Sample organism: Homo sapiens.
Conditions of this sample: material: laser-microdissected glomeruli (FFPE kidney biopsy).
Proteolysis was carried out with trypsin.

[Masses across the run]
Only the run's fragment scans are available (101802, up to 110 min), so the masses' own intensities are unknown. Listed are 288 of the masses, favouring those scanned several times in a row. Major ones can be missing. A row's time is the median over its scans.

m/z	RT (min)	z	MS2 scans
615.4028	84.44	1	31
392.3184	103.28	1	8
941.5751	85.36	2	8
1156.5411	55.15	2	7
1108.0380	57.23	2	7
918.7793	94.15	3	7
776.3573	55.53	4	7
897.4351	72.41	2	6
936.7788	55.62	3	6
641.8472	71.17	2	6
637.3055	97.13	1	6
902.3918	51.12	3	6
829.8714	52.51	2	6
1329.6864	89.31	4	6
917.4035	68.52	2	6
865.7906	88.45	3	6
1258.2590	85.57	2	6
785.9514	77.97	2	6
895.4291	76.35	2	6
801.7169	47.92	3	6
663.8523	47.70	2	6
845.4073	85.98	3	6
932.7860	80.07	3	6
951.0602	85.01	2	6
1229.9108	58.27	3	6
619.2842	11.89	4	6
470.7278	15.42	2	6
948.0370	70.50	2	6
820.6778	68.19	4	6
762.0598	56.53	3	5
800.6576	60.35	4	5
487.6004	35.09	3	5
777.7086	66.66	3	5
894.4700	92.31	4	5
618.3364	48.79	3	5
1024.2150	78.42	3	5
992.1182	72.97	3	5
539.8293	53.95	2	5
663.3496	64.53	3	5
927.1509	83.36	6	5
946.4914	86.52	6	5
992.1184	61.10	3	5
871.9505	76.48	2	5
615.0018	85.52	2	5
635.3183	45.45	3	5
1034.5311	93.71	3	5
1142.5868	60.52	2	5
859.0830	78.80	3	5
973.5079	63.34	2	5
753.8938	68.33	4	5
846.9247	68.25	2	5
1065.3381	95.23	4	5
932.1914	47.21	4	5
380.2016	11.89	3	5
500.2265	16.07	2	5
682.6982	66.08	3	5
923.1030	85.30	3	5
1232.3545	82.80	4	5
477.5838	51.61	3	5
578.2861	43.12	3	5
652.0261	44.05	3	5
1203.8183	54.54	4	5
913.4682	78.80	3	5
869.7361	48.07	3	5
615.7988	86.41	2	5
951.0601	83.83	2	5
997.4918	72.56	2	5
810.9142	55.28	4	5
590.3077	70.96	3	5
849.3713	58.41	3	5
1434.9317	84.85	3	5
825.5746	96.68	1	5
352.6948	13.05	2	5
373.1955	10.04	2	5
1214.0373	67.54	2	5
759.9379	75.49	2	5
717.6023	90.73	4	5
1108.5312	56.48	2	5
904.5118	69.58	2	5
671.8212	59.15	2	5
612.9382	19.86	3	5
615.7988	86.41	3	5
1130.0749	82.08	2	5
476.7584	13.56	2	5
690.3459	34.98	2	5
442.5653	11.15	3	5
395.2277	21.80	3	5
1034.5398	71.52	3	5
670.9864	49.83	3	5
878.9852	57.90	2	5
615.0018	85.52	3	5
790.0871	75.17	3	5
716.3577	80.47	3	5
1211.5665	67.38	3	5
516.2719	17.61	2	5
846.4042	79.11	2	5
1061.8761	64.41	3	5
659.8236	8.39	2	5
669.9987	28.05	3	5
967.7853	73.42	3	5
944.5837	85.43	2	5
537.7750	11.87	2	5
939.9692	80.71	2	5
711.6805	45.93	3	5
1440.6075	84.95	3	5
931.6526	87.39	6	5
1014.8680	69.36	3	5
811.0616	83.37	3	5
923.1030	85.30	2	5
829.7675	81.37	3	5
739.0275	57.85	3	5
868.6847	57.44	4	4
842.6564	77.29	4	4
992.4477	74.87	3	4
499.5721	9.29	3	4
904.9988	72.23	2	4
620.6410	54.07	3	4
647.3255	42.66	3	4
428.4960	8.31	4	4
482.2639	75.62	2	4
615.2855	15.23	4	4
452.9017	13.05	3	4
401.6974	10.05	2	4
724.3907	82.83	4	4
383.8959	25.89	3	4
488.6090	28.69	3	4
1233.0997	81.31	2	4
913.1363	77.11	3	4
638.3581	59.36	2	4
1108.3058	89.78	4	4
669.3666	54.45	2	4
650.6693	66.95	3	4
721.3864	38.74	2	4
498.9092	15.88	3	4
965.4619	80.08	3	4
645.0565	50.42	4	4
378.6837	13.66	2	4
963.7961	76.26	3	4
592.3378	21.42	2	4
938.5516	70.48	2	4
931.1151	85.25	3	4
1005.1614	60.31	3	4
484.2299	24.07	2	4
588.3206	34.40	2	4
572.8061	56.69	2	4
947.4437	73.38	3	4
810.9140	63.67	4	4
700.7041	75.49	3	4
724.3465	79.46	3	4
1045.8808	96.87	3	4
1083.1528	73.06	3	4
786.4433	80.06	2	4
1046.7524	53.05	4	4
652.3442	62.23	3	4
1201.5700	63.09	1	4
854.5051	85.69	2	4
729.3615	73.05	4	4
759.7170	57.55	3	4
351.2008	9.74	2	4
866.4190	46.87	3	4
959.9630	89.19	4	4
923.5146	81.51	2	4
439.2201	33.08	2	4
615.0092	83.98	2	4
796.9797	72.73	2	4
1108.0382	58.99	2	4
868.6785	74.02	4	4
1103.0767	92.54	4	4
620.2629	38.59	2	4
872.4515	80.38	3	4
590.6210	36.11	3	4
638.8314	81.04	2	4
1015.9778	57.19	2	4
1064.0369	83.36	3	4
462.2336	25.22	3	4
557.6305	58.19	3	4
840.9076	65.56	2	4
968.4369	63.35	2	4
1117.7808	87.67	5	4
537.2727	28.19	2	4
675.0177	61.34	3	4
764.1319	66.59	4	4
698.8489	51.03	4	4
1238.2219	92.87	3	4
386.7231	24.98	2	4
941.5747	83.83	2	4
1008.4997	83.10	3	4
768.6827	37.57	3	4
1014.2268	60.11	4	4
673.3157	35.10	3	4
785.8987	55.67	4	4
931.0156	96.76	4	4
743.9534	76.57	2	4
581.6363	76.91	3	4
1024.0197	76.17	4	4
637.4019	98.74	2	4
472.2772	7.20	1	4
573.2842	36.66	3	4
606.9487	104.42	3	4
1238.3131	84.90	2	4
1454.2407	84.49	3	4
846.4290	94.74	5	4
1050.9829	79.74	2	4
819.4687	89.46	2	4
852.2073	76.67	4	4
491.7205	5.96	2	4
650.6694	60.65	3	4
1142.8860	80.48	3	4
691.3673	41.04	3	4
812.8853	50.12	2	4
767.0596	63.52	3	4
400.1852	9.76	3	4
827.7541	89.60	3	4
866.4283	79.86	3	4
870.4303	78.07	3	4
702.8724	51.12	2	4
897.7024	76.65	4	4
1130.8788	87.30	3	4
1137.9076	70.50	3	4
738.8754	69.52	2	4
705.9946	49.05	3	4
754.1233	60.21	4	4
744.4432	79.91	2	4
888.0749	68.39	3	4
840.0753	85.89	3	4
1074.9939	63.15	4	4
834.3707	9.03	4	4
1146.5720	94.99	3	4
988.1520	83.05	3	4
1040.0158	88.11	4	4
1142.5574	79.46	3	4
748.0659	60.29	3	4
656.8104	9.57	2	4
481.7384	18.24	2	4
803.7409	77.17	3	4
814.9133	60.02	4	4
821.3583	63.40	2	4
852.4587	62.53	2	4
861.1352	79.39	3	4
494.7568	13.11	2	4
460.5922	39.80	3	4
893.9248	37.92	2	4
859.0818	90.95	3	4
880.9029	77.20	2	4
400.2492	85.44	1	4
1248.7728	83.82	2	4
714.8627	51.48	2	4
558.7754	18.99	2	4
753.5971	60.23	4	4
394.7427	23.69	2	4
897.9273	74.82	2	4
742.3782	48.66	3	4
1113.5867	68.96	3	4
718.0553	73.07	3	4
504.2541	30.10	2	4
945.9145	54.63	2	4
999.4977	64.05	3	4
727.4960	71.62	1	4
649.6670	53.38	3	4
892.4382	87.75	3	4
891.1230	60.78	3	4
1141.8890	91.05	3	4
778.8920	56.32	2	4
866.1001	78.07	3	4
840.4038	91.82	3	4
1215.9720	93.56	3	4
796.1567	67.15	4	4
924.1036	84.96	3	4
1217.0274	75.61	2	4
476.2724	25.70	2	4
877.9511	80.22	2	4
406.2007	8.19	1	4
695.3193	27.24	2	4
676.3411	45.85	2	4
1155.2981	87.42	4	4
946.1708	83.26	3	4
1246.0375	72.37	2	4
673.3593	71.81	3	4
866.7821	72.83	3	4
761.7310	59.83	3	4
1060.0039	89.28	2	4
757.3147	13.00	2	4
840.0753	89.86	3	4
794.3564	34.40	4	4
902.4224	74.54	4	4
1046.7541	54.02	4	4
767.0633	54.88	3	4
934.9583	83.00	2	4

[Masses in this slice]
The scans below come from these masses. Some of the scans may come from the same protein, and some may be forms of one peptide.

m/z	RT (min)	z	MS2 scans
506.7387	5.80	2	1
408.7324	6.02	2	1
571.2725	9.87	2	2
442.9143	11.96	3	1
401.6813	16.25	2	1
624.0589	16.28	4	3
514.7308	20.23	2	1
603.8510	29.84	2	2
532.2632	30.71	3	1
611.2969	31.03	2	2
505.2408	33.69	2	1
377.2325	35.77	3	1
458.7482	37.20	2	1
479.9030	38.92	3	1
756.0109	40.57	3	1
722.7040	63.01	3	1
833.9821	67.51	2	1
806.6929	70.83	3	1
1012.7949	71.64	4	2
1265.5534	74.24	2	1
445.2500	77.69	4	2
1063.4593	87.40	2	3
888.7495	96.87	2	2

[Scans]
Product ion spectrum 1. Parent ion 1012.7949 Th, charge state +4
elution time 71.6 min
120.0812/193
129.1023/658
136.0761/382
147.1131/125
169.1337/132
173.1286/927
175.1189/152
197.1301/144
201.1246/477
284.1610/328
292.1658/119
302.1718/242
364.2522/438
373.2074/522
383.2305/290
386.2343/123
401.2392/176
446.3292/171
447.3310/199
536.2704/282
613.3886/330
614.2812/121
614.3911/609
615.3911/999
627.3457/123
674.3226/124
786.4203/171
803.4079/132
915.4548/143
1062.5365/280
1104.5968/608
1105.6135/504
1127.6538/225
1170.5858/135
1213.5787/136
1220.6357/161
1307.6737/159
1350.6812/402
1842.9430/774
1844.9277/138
Plausible peptides:
1) SITVLTKPLPVTSVSIYDYKPSPETGVLFEIHYPEK	0.90
From: Receptor-type tyrosine-protein phosphatase O (PTPRO, Q16827)
Identified fragments: y1 (147.1131) | y3 (373.2074) | y4 (536.2704) | y6 (786.4203) | y7 (915.4548) | y8 (1062.5365) | y16 (1842.9430) | b2 (201.1246) | b3 (302.1718) | b4 (401.2392) | y1-18 (129.1023) | b3-18 (284.1610) | b4-18 (383.2305) | a2 (173.1286) | internal PV-28 (169.1337) | internal PV (197.1301) | internal YK (292.1658) | Imm-F (120.0812) | Imm-Y (136.0761)

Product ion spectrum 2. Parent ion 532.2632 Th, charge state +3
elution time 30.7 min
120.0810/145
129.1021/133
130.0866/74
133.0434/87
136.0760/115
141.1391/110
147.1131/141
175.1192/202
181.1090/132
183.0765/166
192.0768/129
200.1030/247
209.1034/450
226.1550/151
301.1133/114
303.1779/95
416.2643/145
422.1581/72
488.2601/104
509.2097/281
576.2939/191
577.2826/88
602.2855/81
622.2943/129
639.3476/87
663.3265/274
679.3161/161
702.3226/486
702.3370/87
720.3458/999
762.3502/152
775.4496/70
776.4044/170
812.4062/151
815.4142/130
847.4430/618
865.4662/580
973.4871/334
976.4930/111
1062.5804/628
Plausible peptides: no confident match

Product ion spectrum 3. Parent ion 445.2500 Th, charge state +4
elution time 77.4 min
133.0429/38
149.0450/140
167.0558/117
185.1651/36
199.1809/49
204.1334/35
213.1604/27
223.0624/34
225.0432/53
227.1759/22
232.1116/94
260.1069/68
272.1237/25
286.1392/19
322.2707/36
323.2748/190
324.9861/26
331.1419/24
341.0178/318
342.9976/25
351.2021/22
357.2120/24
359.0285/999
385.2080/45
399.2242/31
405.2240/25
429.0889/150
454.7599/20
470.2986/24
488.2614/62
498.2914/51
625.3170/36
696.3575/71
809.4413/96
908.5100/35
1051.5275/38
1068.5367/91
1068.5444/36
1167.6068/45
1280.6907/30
Plausible peptides:
1) LLGN[Deamidated]VLVC[Carbamidomethyl]VLAHHFGK	0.95
From: Hemoglobin subunit beta (HBB, P68871) (or a close relative)
Identified fragments: y2 (204.1334) | y3 (351.2021) | y4 (488.2614) | y5 (625.3170) | y6 (696.3575) | y7 (809.4413) | y7^2+ (405.2240) | y8 (908.5100) | y8^2+ (454.7599) | y9 (1068.5444) | y10 (1167.6068) | y11 (1280.6907) | b2 (227.1759) | b4 (399.2242) | b5 (498.2914) | a2 (199.1809) | a5 (470.2986) | internal GN[Deamidated]V (272.1237) | internal LGN[Deamidated] (286.1392) | internal LGN[Deamidated]V (385.2080) | Imm-C(cam) (133.0429)

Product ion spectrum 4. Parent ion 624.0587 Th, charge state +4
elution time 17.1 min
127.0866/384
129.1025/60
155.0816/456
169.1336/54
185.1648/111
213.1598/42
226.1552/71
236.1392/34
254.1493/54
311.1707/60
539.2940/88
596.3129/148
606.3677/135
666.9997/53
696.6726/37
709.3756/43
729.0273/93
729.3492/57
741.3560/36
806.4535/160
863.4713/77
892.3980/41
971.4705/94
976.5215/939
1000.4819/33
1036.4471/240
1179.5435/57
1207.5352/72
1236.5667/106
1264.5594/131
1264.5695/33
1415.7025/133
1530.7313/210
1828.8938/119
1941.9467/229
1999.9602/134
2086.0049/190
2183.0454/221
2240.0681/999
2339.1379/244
Plausible peptides:
1) GPVGPSGP[Oxidation]P[Oxidation]GKDGTSGHP[Oxidation]GPIGPP[Oxidation]GPR	0.65
2) something else	0.35
From: Collagen alpha-1(III) chain (COL3A1, P02461), if the peptide is right
Identified fragments: y5 (539.2940) | y6 (596.3129) | y8 (806.4535) | y9 (863.4713) | y10 (976.5215) | y15 (1415.7025) | y16 (1530.7313) | y19 (1828.8938) | y20 (1941.9467) | y20^2+ (971.4705) | y21^3+ (666.9997) | y22 (2086.0049) | y23 (2183.0454) | y24 (2240.0681) | y25 (2339.1379) | b2 (155.0816) | b3 (254.1493) | b4 (311.1707) | b25^3+ (741.3560) | b3-18 (236.1392) | a2 (127.0866) | a3 (226.1552)

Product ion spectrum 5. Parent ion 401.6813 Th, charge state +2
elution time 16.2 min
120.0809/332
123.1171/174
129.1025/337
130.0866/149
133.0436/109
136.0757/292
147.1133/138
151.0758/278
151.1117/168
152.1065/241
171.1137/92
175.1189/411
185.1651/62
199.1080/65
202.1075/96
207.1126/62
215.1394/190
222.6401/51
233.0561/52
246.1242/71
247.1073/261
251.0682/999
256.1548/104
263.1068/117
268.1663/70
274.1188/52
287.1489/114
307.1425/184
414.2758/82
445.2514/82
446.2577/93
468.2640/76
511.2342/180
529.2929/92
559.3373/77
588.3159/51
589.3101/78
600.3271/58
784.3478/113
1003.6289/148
Plausible peptides: not identified

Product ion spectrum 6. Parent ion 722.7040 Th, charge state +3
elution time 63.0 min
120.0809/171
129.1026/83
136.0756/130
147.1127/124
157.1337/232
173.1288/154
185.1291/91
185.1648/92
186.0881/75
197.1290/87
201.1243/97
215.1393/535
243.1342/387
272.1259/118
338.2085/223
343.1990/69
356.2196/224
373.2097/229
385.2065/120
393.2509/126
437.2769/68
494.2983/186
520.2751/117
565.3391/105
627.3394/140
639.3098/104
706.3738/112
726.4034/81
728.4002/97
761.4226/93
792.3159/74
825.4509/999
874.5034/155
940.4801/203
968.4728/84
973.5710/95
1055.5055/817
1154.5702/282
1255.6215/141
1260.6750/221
Plausible peptides:
1) EILVGDVGQTVDDPYATFVK	0.99
From: Cofilin-1 (CFL1, P23528)
Identified fragments: y1 (147.1127) | y3 (393.2509) | y3^2+ (197.1290) | y4 (494.2983) | y5 (565.3391) | y6 (728.4002) | y7 (825.4509) | y8 (940.4801) | y9 (1055.5055) | y10 (1154.5702) | y11 (1255.6215) | b2 (243.1342) | b3 (356.2196) | b6 (627.3394) | b7 (726.4034) | y1-18 (129.1026) | b3-18 (338.2085) | b4-18 (437.2769) | a2 (215.1393) | internal TV-28 (173.1288) | internal GQ (186.0881) | internal TV (201.1243) | internal VGD (272.1259) | internal LVGD (385.2065) | Imm-F (120.0809) | Imm-Y (136.0756)
Probably co-isolated: ALGTEVIQLFPEK (2+), giving b2 (185.1291) | b4 (343.1990) | y3 (373.2097) | y4 (520.2751) | y6 (761.4226) | y7 (874.5034) | y8 (973.5710)

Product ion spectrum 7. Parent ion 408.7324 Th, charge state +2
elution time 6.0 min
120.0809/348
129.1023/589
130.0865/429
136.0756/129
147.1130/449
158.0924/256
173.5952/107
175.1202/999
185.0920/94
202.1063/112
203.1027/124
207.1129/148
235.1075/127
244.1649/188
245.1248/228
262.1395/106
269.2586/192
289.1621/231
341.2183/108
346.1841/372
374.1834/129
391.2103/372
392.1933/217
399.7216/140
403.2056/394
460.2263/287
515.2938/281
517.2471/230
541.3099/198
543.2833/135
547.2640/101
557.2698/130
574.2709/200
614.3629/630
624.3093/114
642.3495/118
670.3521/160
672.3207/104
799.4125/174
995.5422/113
Plausible peptides:
1) TTVDRPK	0.90
From: Sorbin and SH3 domain-containing protein 2 (SORBS2, O94875)
Identified fragments: y1 (147.1130) | y2 (244.1649) | y4 (515.2938) | y5 (614.3629) | b2 (203.1027) | b6 (670.3521) | y1-18 (129.1023) | y1-17 (130.0865) | b2-18 (185.0920)

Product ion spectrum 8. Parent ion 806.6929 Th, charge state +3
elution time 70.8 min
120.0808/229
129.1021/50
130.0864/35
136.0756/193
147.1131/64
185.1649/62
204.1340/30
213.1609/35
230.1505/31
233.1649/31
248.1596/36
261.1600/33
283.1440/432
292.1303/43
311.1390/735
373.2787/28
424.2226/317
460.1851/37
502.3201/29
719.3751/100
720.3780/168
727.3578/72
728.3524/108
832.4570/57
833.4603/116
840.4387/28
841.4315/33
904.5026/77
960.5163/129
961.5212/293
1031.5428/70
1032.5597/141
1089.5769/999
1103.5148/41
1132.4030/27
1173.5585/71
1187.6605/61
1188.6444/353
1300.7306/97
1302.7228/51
Plausible peptides:
1) FGSYC[Carbamidomethyl]PTTC[Carbamidomethyl]GIADFLSTYQ[Deamidated]TK	0.85
2) something else	0.15
From: Fibrinogen gamma chain (FGG, P02679)
Identified fragments: y1 (147.1131) | y2 (248.1596) | y6 (728.3524) | y7 (841.4315) | y9 (1103.5148) | b3 (292.1303) | y1-18 (129.1021) | y1-17 (130.0864) | y2-18 (230.1505) | Imm-F (120.0808) | Imm-Y (136.0756)

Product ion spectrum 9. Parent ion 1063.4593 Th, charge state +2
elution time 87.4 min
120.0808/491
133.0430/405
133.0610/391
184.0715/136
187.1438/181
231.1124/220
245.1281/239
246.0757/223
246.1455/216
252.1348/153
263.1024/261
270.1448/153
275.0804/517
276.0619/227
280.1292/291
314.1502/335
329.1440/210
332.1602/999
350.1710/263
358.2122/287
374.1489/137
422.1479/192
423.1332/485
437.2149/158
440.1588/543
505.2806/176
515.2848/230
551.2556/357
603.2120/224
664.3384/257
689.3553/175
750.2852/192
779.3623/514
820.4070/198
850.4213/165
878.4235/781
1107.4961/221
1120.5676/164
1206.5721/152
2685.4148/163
Plausible peptides:
1) FTTMPFLFC[Carbamidomethyl]NVNDVC[Carbamidomethyl]NF	0.60
2) something else	0.40
From: Collagen alpha-3(IV) chain (COL4A3, Q01955), if the peptide is right
Identified fragments: y2 (280.1292) | y3 (440.1588) | b3 (350.1710) | y2-17 (263.1024) | y3-18 (422.1479) | y3-17 (423.1332) | y6-18 (750.2852) | b2-18 (231.1124) | b3-18 (332.1602) | b7-18 (820.4070) | internal VND (329.1440) | internal PFL (358.2122) | internal C[Carbamidomethyl]NV (374.1489) | internal PFLF (505.2806) | Imm-F (120.0808) | Imm-C(cam) (133.0430)

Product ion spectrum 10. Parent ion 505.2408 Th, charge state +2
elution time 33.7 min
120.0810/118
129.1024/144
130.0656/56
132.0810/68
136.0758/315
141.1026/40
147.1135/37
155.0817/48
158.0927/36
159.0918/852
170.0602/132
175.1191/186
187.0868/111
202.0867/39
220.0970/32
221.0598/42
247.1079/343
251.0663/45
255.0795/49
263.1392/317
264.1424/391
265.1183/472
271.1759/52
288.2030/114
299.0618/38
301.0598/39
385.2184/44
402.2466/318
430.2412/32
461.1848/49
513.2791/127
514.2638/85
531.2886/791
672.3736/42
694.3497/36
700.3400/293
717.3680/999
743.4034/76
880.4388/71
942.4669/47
Plausible peptides:
1) EYWENLR	0.99
From: Betaine--homocysteine S-methyltransferase 1 (BHMT, Q93088)
Identified fragments: y1 (175.1191) | y2 (288.2030) | y3 (402.2466) | y4 (531.2886) | y5 (717.3680) | y6 (880.4388) | y1-17 (158.0927) | y2-17 (271.1759) | y3-17 (385.2184) | y4-18 (513.2791) | y4-17 (514.2638) | y5-17 (700.3400) | b3-18 (461.1848) | a2 (265.1183) | Imm-Y (136.0758) | Imm-W (159.0918)

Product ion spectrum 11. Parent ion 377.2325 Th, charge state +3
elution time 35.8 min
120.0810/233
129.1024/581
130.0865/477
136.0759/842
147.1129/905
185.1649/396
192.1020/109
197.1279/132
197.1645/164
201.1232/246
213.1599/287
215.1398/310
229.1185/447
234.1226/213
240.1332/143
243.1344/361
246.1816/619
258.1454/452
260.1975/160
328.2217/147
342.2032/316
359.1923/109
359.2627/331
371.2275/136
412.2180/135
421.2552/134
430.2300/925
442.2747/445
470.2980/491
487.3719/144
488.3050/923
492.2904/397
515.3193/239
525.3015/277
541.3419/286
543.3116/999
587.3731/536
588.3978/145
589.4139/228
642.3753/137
Plausible peptides:
1) AGIISTVEVLK	0.99
From: Puromycin-sensitive aminopeptidase (NPEPPS, P55786)
Identified fragments: y1 (147.1129) | y2 (260.1975) | y3 (359.2627) | y4 (488.3050) | y5 (587.3731) | b5 (442.2747) | b6 (543.3116) | b7 (642.3753) | y1-18 (129.1024) | y1-17 (130.0865) | y4-18 (470.2980) | b6-18 (525.3015) | a6 (515.3193) | precursor-18^3+ (371.2275) | internal EVL (342.2032)

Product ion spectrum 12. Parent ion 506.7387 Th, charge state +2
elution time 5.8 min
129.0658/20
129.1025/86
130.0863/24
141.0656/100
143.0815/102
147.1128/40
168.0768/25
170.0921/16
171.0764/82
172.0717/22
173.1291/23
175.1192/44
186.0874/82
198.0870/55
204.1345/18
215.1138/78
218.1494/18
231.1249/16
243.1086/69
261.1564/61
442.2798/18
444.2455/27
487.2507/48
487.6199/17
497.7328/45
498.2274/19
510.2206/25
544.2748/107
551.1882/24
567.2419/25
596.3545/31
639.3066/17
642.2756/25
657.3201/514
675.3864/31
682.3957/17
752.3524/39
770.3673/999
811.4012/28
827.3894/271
Plausible peptides:
1) GGAGP[Oxidation]P[Oxidation]GPEGGK	0.90
From: Collagen alpha-1(III) chain (COL3A1, P02461)
Identified fragments: y1 (147.1128) | y2 (204.1345) | y3 (261.1564) | y5 (487.2507) | y6 (544.2748) | y7 (657.3201) | y8 (770.3673) | y9 (827.3894) | b3 (186.0874) | b4 (243.1086) | y1-18 (129.1025) | y1-17 (130.0863) | y7-18 (639.3066) | y8-18 (752.3524) | b3-18 (168.0768) | a4 (215.1138) | precursor-18^2+ (497.7328) | precursor-17^2+ (498.2274) | internal GA (129.0658) | internal GP[Oxidation]-28 (143.0815) | internal GP[Oxidation] (171.0764) | internal P[Oxidation]P[Oxidation]GPE (510.2206) | internal P[Oxidation]P[Oxidation]GPEG (567.2419)

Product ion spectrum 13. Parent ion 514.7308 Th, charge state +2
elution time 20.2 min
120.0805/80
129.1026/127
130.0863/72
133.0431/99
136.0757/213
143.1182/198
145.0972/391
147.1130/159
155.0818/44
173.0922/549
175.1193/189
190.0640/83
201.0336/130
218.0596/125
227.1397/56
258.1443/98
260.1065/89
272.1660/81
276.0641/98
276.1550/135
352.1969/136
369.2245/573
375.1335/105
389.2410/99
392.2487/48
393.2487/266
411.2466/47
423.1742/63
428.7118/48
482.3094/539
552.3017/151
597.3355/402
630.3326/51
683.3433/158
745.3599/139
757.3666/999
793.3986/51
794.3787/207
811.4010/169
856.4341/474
Plausible peptides:
1) GC[Carbamidomethyl]QMYLEK	0.99
From: Glutamyl aminopeptidase (ENPEP, Q07075)
Identified fragments: y1 (147.1130) | y2 (276.1550) | y3 (389.2410) | y4 (552.3017) | y5 (683.3433) | y6 (811.4010) | b2 (218.0596) | y1-18 (129.1026) | y1-17 (130.0863) | y2-18 (258.1443) | y6-18 (793.3986) | y6-17 (794.3787) | a2 (190.0640) | Imm-C(cam) (133.0431) | Imm-Y (136.0757)
Probably co-isolated: TAVC[Carbamidomethyl]DIPPR (2+), giving b2 (173.0922) | y1 (175.1193) | y3 (369.2245) | y4 (482.3094) | y5 (597.3355) | y6 (757.3666) | y7 (856.4341)

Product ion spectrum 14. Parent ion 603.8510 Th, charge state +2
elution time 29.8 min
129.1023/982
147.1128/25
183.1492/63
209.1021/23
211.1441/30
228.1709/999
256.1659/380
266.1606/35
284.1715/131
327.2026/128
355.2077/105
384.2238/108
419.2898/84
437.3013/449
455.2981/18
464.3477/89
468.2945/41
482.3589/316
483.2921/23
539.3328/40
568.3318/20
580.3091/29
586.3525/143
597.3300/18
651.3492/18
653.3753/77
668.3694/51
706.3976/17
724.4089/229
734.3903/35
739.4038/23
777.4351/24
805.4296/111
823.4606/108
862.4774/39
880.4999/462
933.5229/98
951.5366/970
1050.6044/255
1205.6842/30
Plausible peptides:
1) [Carbamidomethyl]-VVAGVANALAHK	0.85
2) something else	0.15
From: Hemoglobin subunit beta (HBB, P68871) (or a close relative)
Identified fragments: y1 (147.1128) | y2 (284.1715) | y3 (355.2077) | y4 (468.2945) | y5 (539.3328) | y6 (653.3753) | y7 (724.4089) | y9 (880.4999) | y10 (951.5366) | y11 (1050.6044) | b2 (256.1659) | b3 (327.2026) | b4 (384.2238) | b5 (483.2921) | b7 (668.3694) | b8 (739.4038) | y2-18 (266.1606) | b7-17 (651.3492) | a1 (129.1023) | a2 (228.1709) | a5 (455.2981) | internal AH (209.1021)

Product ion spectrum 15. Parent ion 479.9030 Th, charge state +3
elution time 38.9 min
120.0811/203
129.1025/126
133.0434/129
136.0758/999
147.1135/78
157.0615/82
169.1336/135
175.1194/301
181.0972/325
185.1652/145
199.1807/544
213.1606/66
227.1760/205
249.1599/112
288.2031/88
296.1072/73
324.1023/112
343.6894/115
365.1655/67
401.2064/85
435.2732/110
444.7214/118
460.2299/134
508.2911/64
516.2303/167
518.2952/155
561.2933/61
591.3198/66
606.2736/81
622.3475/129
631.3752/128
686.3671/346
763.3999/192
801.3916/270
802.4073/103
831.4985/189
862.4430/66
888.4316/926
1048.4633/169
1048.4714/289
Plausible peptides:
1) LLYC[Carbamidomethyl]SN[Deamidated]GGHFLR	0.99
From: Fibroblast growth factor 1 (FGF1, P05230)
Identified fragments: y1 (175.1194) | y2 (288.2031) | y3 (435.2732) | y6 (686.3671) | y6^2+ (343.6894) | y7 (801.3916) | y7^2+ (401.2064) | y8 (888.4316) | y8^2+ (444.7214) | y9 (1048.4633) | y10^2+ (606.2736) | b2 (227.1760) | y9-17^2+ (516.2303) | a2 (199.1807) | internal YC[Carbamidomethyl]-28 (296.1072) | internal YC[Carbamidomethyl] (324.1023) | Imm-F (120.0811) | Imm-C(cam) (133.0434) | Imm-Y (136.0758)

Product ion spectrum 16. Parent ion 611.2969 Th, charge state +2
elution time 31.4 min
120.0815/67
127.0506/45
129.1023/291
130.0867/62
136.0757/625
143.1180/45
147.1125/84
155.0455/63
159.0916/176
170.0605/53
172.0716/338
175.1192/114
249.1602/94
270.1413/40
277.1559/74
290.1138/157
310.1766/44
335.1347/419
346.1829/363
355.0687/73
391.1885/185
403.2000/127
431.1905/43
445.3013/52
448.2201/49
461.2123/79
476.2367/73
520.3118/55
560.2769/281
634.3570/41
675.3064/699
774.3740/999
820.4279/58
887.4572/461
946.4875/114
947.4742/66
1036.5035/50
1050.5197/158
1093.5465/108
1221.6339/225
Plausible peptides:
1) GNYLVDVDGNR	0.99
From: 4-aminobutyrate aminotransferase, mitochondrial (ABAT, P80404)
Identified fragments: y1 (175.1192) | y3 (346.1829) | y4 (461.2123) | y5 (560.2769) | y6 (675.3064) | y7 (774.3740) | y8 (887.4572) | y9 (1050.5197) | b2 (172.0716) | b3 (335.1347) | b4 (448.2201) | b2-17 (155.0455) | b4-17 (431.1905) | internal YL-28 (249.1602) | internal YL (277.1559) | Imm-Y (136.0757)

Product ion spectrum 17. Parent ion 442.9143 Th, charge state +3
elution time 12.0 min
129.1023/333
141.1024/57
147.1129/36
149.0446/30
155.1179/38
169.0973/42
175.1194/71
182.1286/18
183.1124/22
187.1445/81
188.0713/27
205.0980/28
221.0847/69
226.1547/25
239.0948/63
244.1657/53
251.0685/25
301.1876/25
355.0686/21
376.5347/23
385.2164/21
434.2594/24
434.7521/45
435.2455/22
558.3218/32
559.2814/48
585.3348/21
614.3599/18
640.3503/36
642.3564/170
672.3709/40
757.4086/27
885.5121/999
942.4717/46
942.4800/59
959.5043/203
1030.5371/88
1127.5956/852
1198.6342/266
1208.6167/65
Plausible peptides:
1) KAPAPFRPASER	0.99
From: 182 kDa tankyrase-1-binding protein (TNKS1BP1, Q9C0C2)
Identified fragments: y1 (175.1194) | y5 (559.2814) | y8 (959.5043) | y9 (1030.5371) | y10 (1127.5956) | y10^3+ (376.5347) | y11 (1198.6342) | y8-17 (942.4800) | b2-18 (182.1286) | b2-17 (183.1124)

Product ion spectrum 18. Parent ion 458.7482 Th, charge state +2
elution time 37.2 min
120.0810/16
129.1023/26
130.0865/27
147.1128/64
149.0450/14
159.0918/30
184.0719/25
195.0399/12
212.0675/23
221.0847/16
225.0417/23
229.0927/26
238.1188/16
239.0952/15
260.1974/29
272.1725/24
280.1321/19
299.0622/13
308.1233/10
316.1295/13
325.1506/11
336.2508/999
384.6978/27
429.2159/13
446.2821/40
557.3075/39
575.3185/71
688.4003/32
Plausible peptides:
1) NNIEWLK	0.99
From: Glutamyl aminopeptidase (ENPEP, Q07075)
Identified fragments: y1 (147.1128) | y2 (260.1974) | y3 (446.2821) | y4 (575.3185) | y5 (688.4003) | b2 (229.0927) | y1-18 (129.1023) | y1-17 (130.0865) | y4-18 (557.3075) | b2-17 (212.0675) | b3-17 (325.1506) | internal IEW (429.2159) | Imm-W (159.0918)

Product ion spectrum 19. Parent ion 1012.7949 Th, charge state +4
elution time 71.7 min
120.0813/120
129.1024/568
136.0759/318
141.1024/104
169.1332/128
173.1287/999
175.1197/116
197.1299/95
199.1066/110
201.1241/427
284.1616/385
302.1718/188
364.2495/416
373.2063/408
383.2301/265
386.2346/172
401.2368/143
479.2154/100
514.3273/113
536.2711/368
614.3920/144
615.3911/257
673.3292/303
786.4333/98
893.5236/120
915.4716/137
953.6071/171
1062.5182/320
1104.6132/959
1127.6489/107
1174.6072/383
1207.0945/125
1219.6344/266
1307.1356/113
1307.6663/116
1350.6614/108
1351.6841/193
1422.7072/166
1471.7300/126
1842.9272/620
Same precursor as scan 1 and at about the same time. Recurring here: scan 1's b2, b3, b4, y3, y4, y7, y8 and y16.
Plausible peptides:
1) SITVLTKPLPVTSVSIYDYKPSPETGVLFEIHYPEK	0.90
From: Receptor-type tyrosine-protein phosphatase O (PTPRO, Q16827)
Identified fragments: y3 (373.2063) | y4 (536.2711) | y5 (673.3292) | y7 (915.4716) | y8 (1062.5182) | y16 (1842.9272) | b2 (201.1241) | b3 (302.1718) | b4 (401.2368) | b5 (514.3273) | b9 (953.6071) | y1-18 (129.1024) | b3-18 (284.1616) | b4-18 (383.2301) | a2 (173.1287) | internal PV-28 (169.1332) | internal PV (197.1299) | internal SIYD (479.2154) | Imm-F (120.0813) | Imm-Y (136.0759)

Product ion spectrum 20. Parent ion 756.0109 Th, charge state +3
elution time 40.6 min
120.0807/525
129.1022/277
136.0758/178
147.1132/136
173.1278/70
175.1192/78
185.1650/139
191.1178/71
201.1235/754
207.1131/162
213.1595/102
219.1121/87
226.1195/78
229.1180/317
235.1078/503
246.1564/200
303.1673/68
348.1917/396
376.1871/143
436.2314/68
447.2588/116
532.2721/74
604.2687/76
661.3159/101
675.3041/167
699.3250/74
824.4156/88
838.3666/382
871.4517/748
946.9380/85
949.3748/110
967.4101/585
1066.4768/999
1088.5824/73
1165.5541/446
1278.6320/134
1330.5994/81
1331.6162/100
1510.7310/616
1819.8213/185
Plausible peptides:
1) DIFAMDDKSENEPIENEAAK	0.90
From: Succinate--CoA ligase [GDP-forming] subunit beta, mitochondrial (SUCLG2, Q96I99)
Identified fragments: y1 (147.1132) | y5 (532.2721) | y6 (661.3159) | y8 (871.4517) | y8^2+ (436.2314) | y12 (1330.5994) | y16 (1819.8213) | b2 (229.1180) | b3 (376.1871) | y1-18 (129.1022) | a2 (201.1235) | a3 (348.1917) | Imm-F (120.0807)
Probably co-isolated: YALVVEYANEDAR (2+), giving y1 (175.1192) | b2 (235.1078) | y2 (246.1564) | b4 (447.2588) | y5 (604.2687) | y6 (675.3041) | y7 (838.3666) | y8 (967.4101) | y9 (1066.4768) | y10 (1165.5541) | y11 (1278.6320)

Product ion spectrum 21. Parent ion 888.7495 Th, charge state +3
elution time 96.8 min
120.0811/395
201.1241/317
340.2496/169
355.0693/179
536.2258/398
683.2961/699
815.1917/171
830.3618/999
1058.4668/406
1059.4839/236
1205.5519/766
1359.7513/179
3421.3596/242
Plausible peptides:
1) SIYSLLMGSYNDIFDLFFSNC[Carbamidomethyl]R via the M+2 peak	0.90
From: UDP-glucuronosyltransferase 1A9 (UGT1A9, O60656)
Identified fragments: y4 (536.2258) | y5 (683.2961) | y6 (830.3618) | y8 (1058.4668) | y9 (1205.5519) | b2 (201.1241) | Imm-F (120.0811)

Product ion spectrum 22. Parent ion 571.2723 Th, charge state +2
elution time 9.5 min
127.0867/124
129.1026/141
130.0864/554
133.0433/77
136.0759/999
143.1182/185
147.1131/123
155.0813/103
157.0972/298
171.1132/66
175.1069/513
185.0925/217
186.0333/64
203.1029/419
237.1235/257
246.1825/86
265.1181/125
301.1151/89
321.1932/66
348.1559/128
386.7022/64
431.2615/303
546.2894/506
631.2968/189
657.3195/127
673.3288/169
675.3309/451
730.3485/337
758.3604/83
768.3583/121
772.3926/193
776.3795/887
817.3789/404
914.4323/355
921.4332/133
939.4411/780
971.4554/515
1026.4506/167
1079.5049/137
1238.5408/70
Plausible peptides:
1) TTYTEN[Deamidated]GQVK	0.99
From: Glutamyl aminopeptidase (ENPEP, Q07075)
Identified fragments: y1 (147.1131) | y2 (246.1825) | y4 (431.2615) | y5 (546.2894) | y6 (675.3309) | y7 (776.3795) | y8 (939.4411) | b2 (203.1029) | y1-18 (129.1026) | y1-17 (130.0864) | y6-18 (657.3195) | y8-18 (921.4332) | b2-18 (185.0925) | b3-18 (348.1559) | a2 (175.1069) | internal TY-28 (237.1235) | internal TY (265.1181) | internal N[Deamidated]GQ (301.1151) | Imm-Y (136.0759)

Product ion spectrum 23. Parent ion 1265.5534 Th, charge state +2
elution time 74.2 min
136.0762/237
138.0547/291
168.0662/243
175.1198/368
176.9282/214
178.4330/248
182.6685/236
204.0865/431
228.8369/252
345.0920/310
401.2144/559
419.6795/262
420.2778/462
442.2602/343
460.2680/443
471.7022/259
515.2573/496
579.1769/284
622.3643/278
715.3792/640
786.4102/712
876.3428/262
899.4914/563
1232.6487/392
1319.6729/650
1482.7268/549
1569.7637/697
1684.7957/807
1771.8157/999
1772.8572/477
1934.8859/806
Plausible peptides:
1) GTC[Carbamidomethyl]NYYSN[Deamidated]SYSFWLASLNPER	0.99
From: Collagen alpha-3(IV) chain (COL4A3, Q01955)
Identified fragments: y1 (175.1198) | y3 (401.2144) | y4 (515.2573) | y6 (715.3792) | y7 (786.4102) | y8 (899.4914) | y10 (1232.6487) | y11 (1319.6729) | y12 (1482.7268) | y13 (1569.7637) | y14 (1684.7957) | y15 (1771.8157) | y16 (1934.8859) | b5-17 (579.1769) | Imm-Y (136.0762)

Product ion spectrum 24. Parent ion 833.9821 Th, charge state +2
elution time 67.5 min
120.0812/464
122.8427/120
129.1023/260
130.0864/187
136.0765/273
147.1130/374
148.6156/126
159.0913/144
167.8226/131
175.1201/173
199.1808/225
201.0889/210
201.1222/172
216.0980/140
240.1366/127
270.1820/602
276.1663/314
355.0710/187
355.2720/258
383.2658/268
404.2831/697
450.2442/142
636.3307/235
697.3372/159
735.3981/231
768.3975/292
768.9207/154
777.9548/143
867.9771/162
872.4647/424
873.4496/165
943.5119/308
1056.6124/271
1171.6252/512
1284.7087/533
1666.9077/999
Plausible peptides:
1) LGVLIDLAHVSVATMK	0.99
From: Dipeptidase 1 (DPEP1, P16444)
Identified fragments: y1 (147.1130) | y4 (450.2442) | y6 (636.3307) | y7 (735.3981) | y8 (872.4647) | y9 (943.5119) | y11 (1171.6252) | y12 (1284.7087) | b3 (270.1820) | b4 (383.2658) | y1-18 (129.1023) | y1-17 (130.0864) | y15-17^2+ (768.9207) | a4 (355.2720)

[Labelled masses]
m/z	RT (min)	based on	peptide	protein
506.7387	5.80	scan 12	GGAGP[Oxidation]P[Oxidation]GPEGGK	COL3A1
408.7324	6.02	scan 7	TTVDRPK	SORBS2
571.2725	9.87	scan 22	TTYTEN[Deamidated]GQVK	ENPEP
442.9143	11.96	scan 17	KAPAPFRPASER	TNKS1BP1
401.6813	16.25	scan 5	unknown	-
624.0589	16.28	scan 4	GPVGPSGP[Oxidation]P[Oxidation]GKDGTSGHP[Oxidation]GPIGPP[Oxidation]GPR (uncertain)	COL3A1, if the peptide is right
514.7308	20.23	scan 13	GC[Carbamidomethyl]QMYLEK	ENPEP
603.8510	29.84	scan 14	[Carbamidomethyl]-VVAGVANALAHK	HBB (or a close relative)
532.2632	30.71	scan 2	unknown	-
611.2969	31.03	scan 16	GNYLVDVDGNR	ABAT
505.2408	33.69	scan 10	EYWENLR	BHMT
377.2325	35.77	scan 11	AGIISTVEVLK	NPEPPS
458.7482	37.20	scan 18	NNIEWLK	ENPEP
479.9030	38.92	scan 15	LLYC[Carbamidomethyl]SN[Deamidated]GGHFLR	FGF1
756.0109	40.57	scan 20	DIFAMDDKSENEPIENEAAK	SUCLG2
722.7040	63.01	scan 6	EILVGDVGQTVDDPYATFVK	CFL1
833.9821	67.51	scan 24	LGVLIDLAHVSVATMK	DPEP1
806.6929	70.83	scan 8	FGSYC[Carbamidomethyl]PTTC[Carbamidomethyl]GIADFLSTYQ[Deamidated]TK	FGG
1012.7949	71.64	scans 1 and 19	SITVLTKPLPVTSVSIYDYKPSPETGVLFEIHYPEK	PTPRO
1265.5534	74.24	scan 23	GTC[Carbamidomethyl]NYYSN[Deamidated]SYSFWLASLNPER	COL4A3
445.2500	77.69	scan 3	LLGN[Deamidated]VLVC[Carbamidomethyl]VLAHHFGK	HBB (or a close relative)
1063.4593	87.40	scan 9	FTTMPFLFC[Carbamidomethyl]NVNDVC[Carbamidomethyl]NF (uncertain)	COL4A3, if the peptide is right
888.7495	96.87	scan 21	SIYSLLMGSYNDIFDLFFSNC[Carbamidomethyl]R via the M+2 peak	UGT1A9

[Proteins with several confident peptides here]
- Scans 3 and 14: 2 peptides of Hemoglobin subunit beta (HBB, P68871). These scans cover residues 106-121 and 134-145 of its 147 residues. 1 of the peptides could also come from a close relative.
- Scans 13, 18 and 22: 3 peptides of Glutamyl aminopeptidase (ENPEP, Q07075). These scans cover residues 206-215, 501-508 and 934-940 of its 957 residues.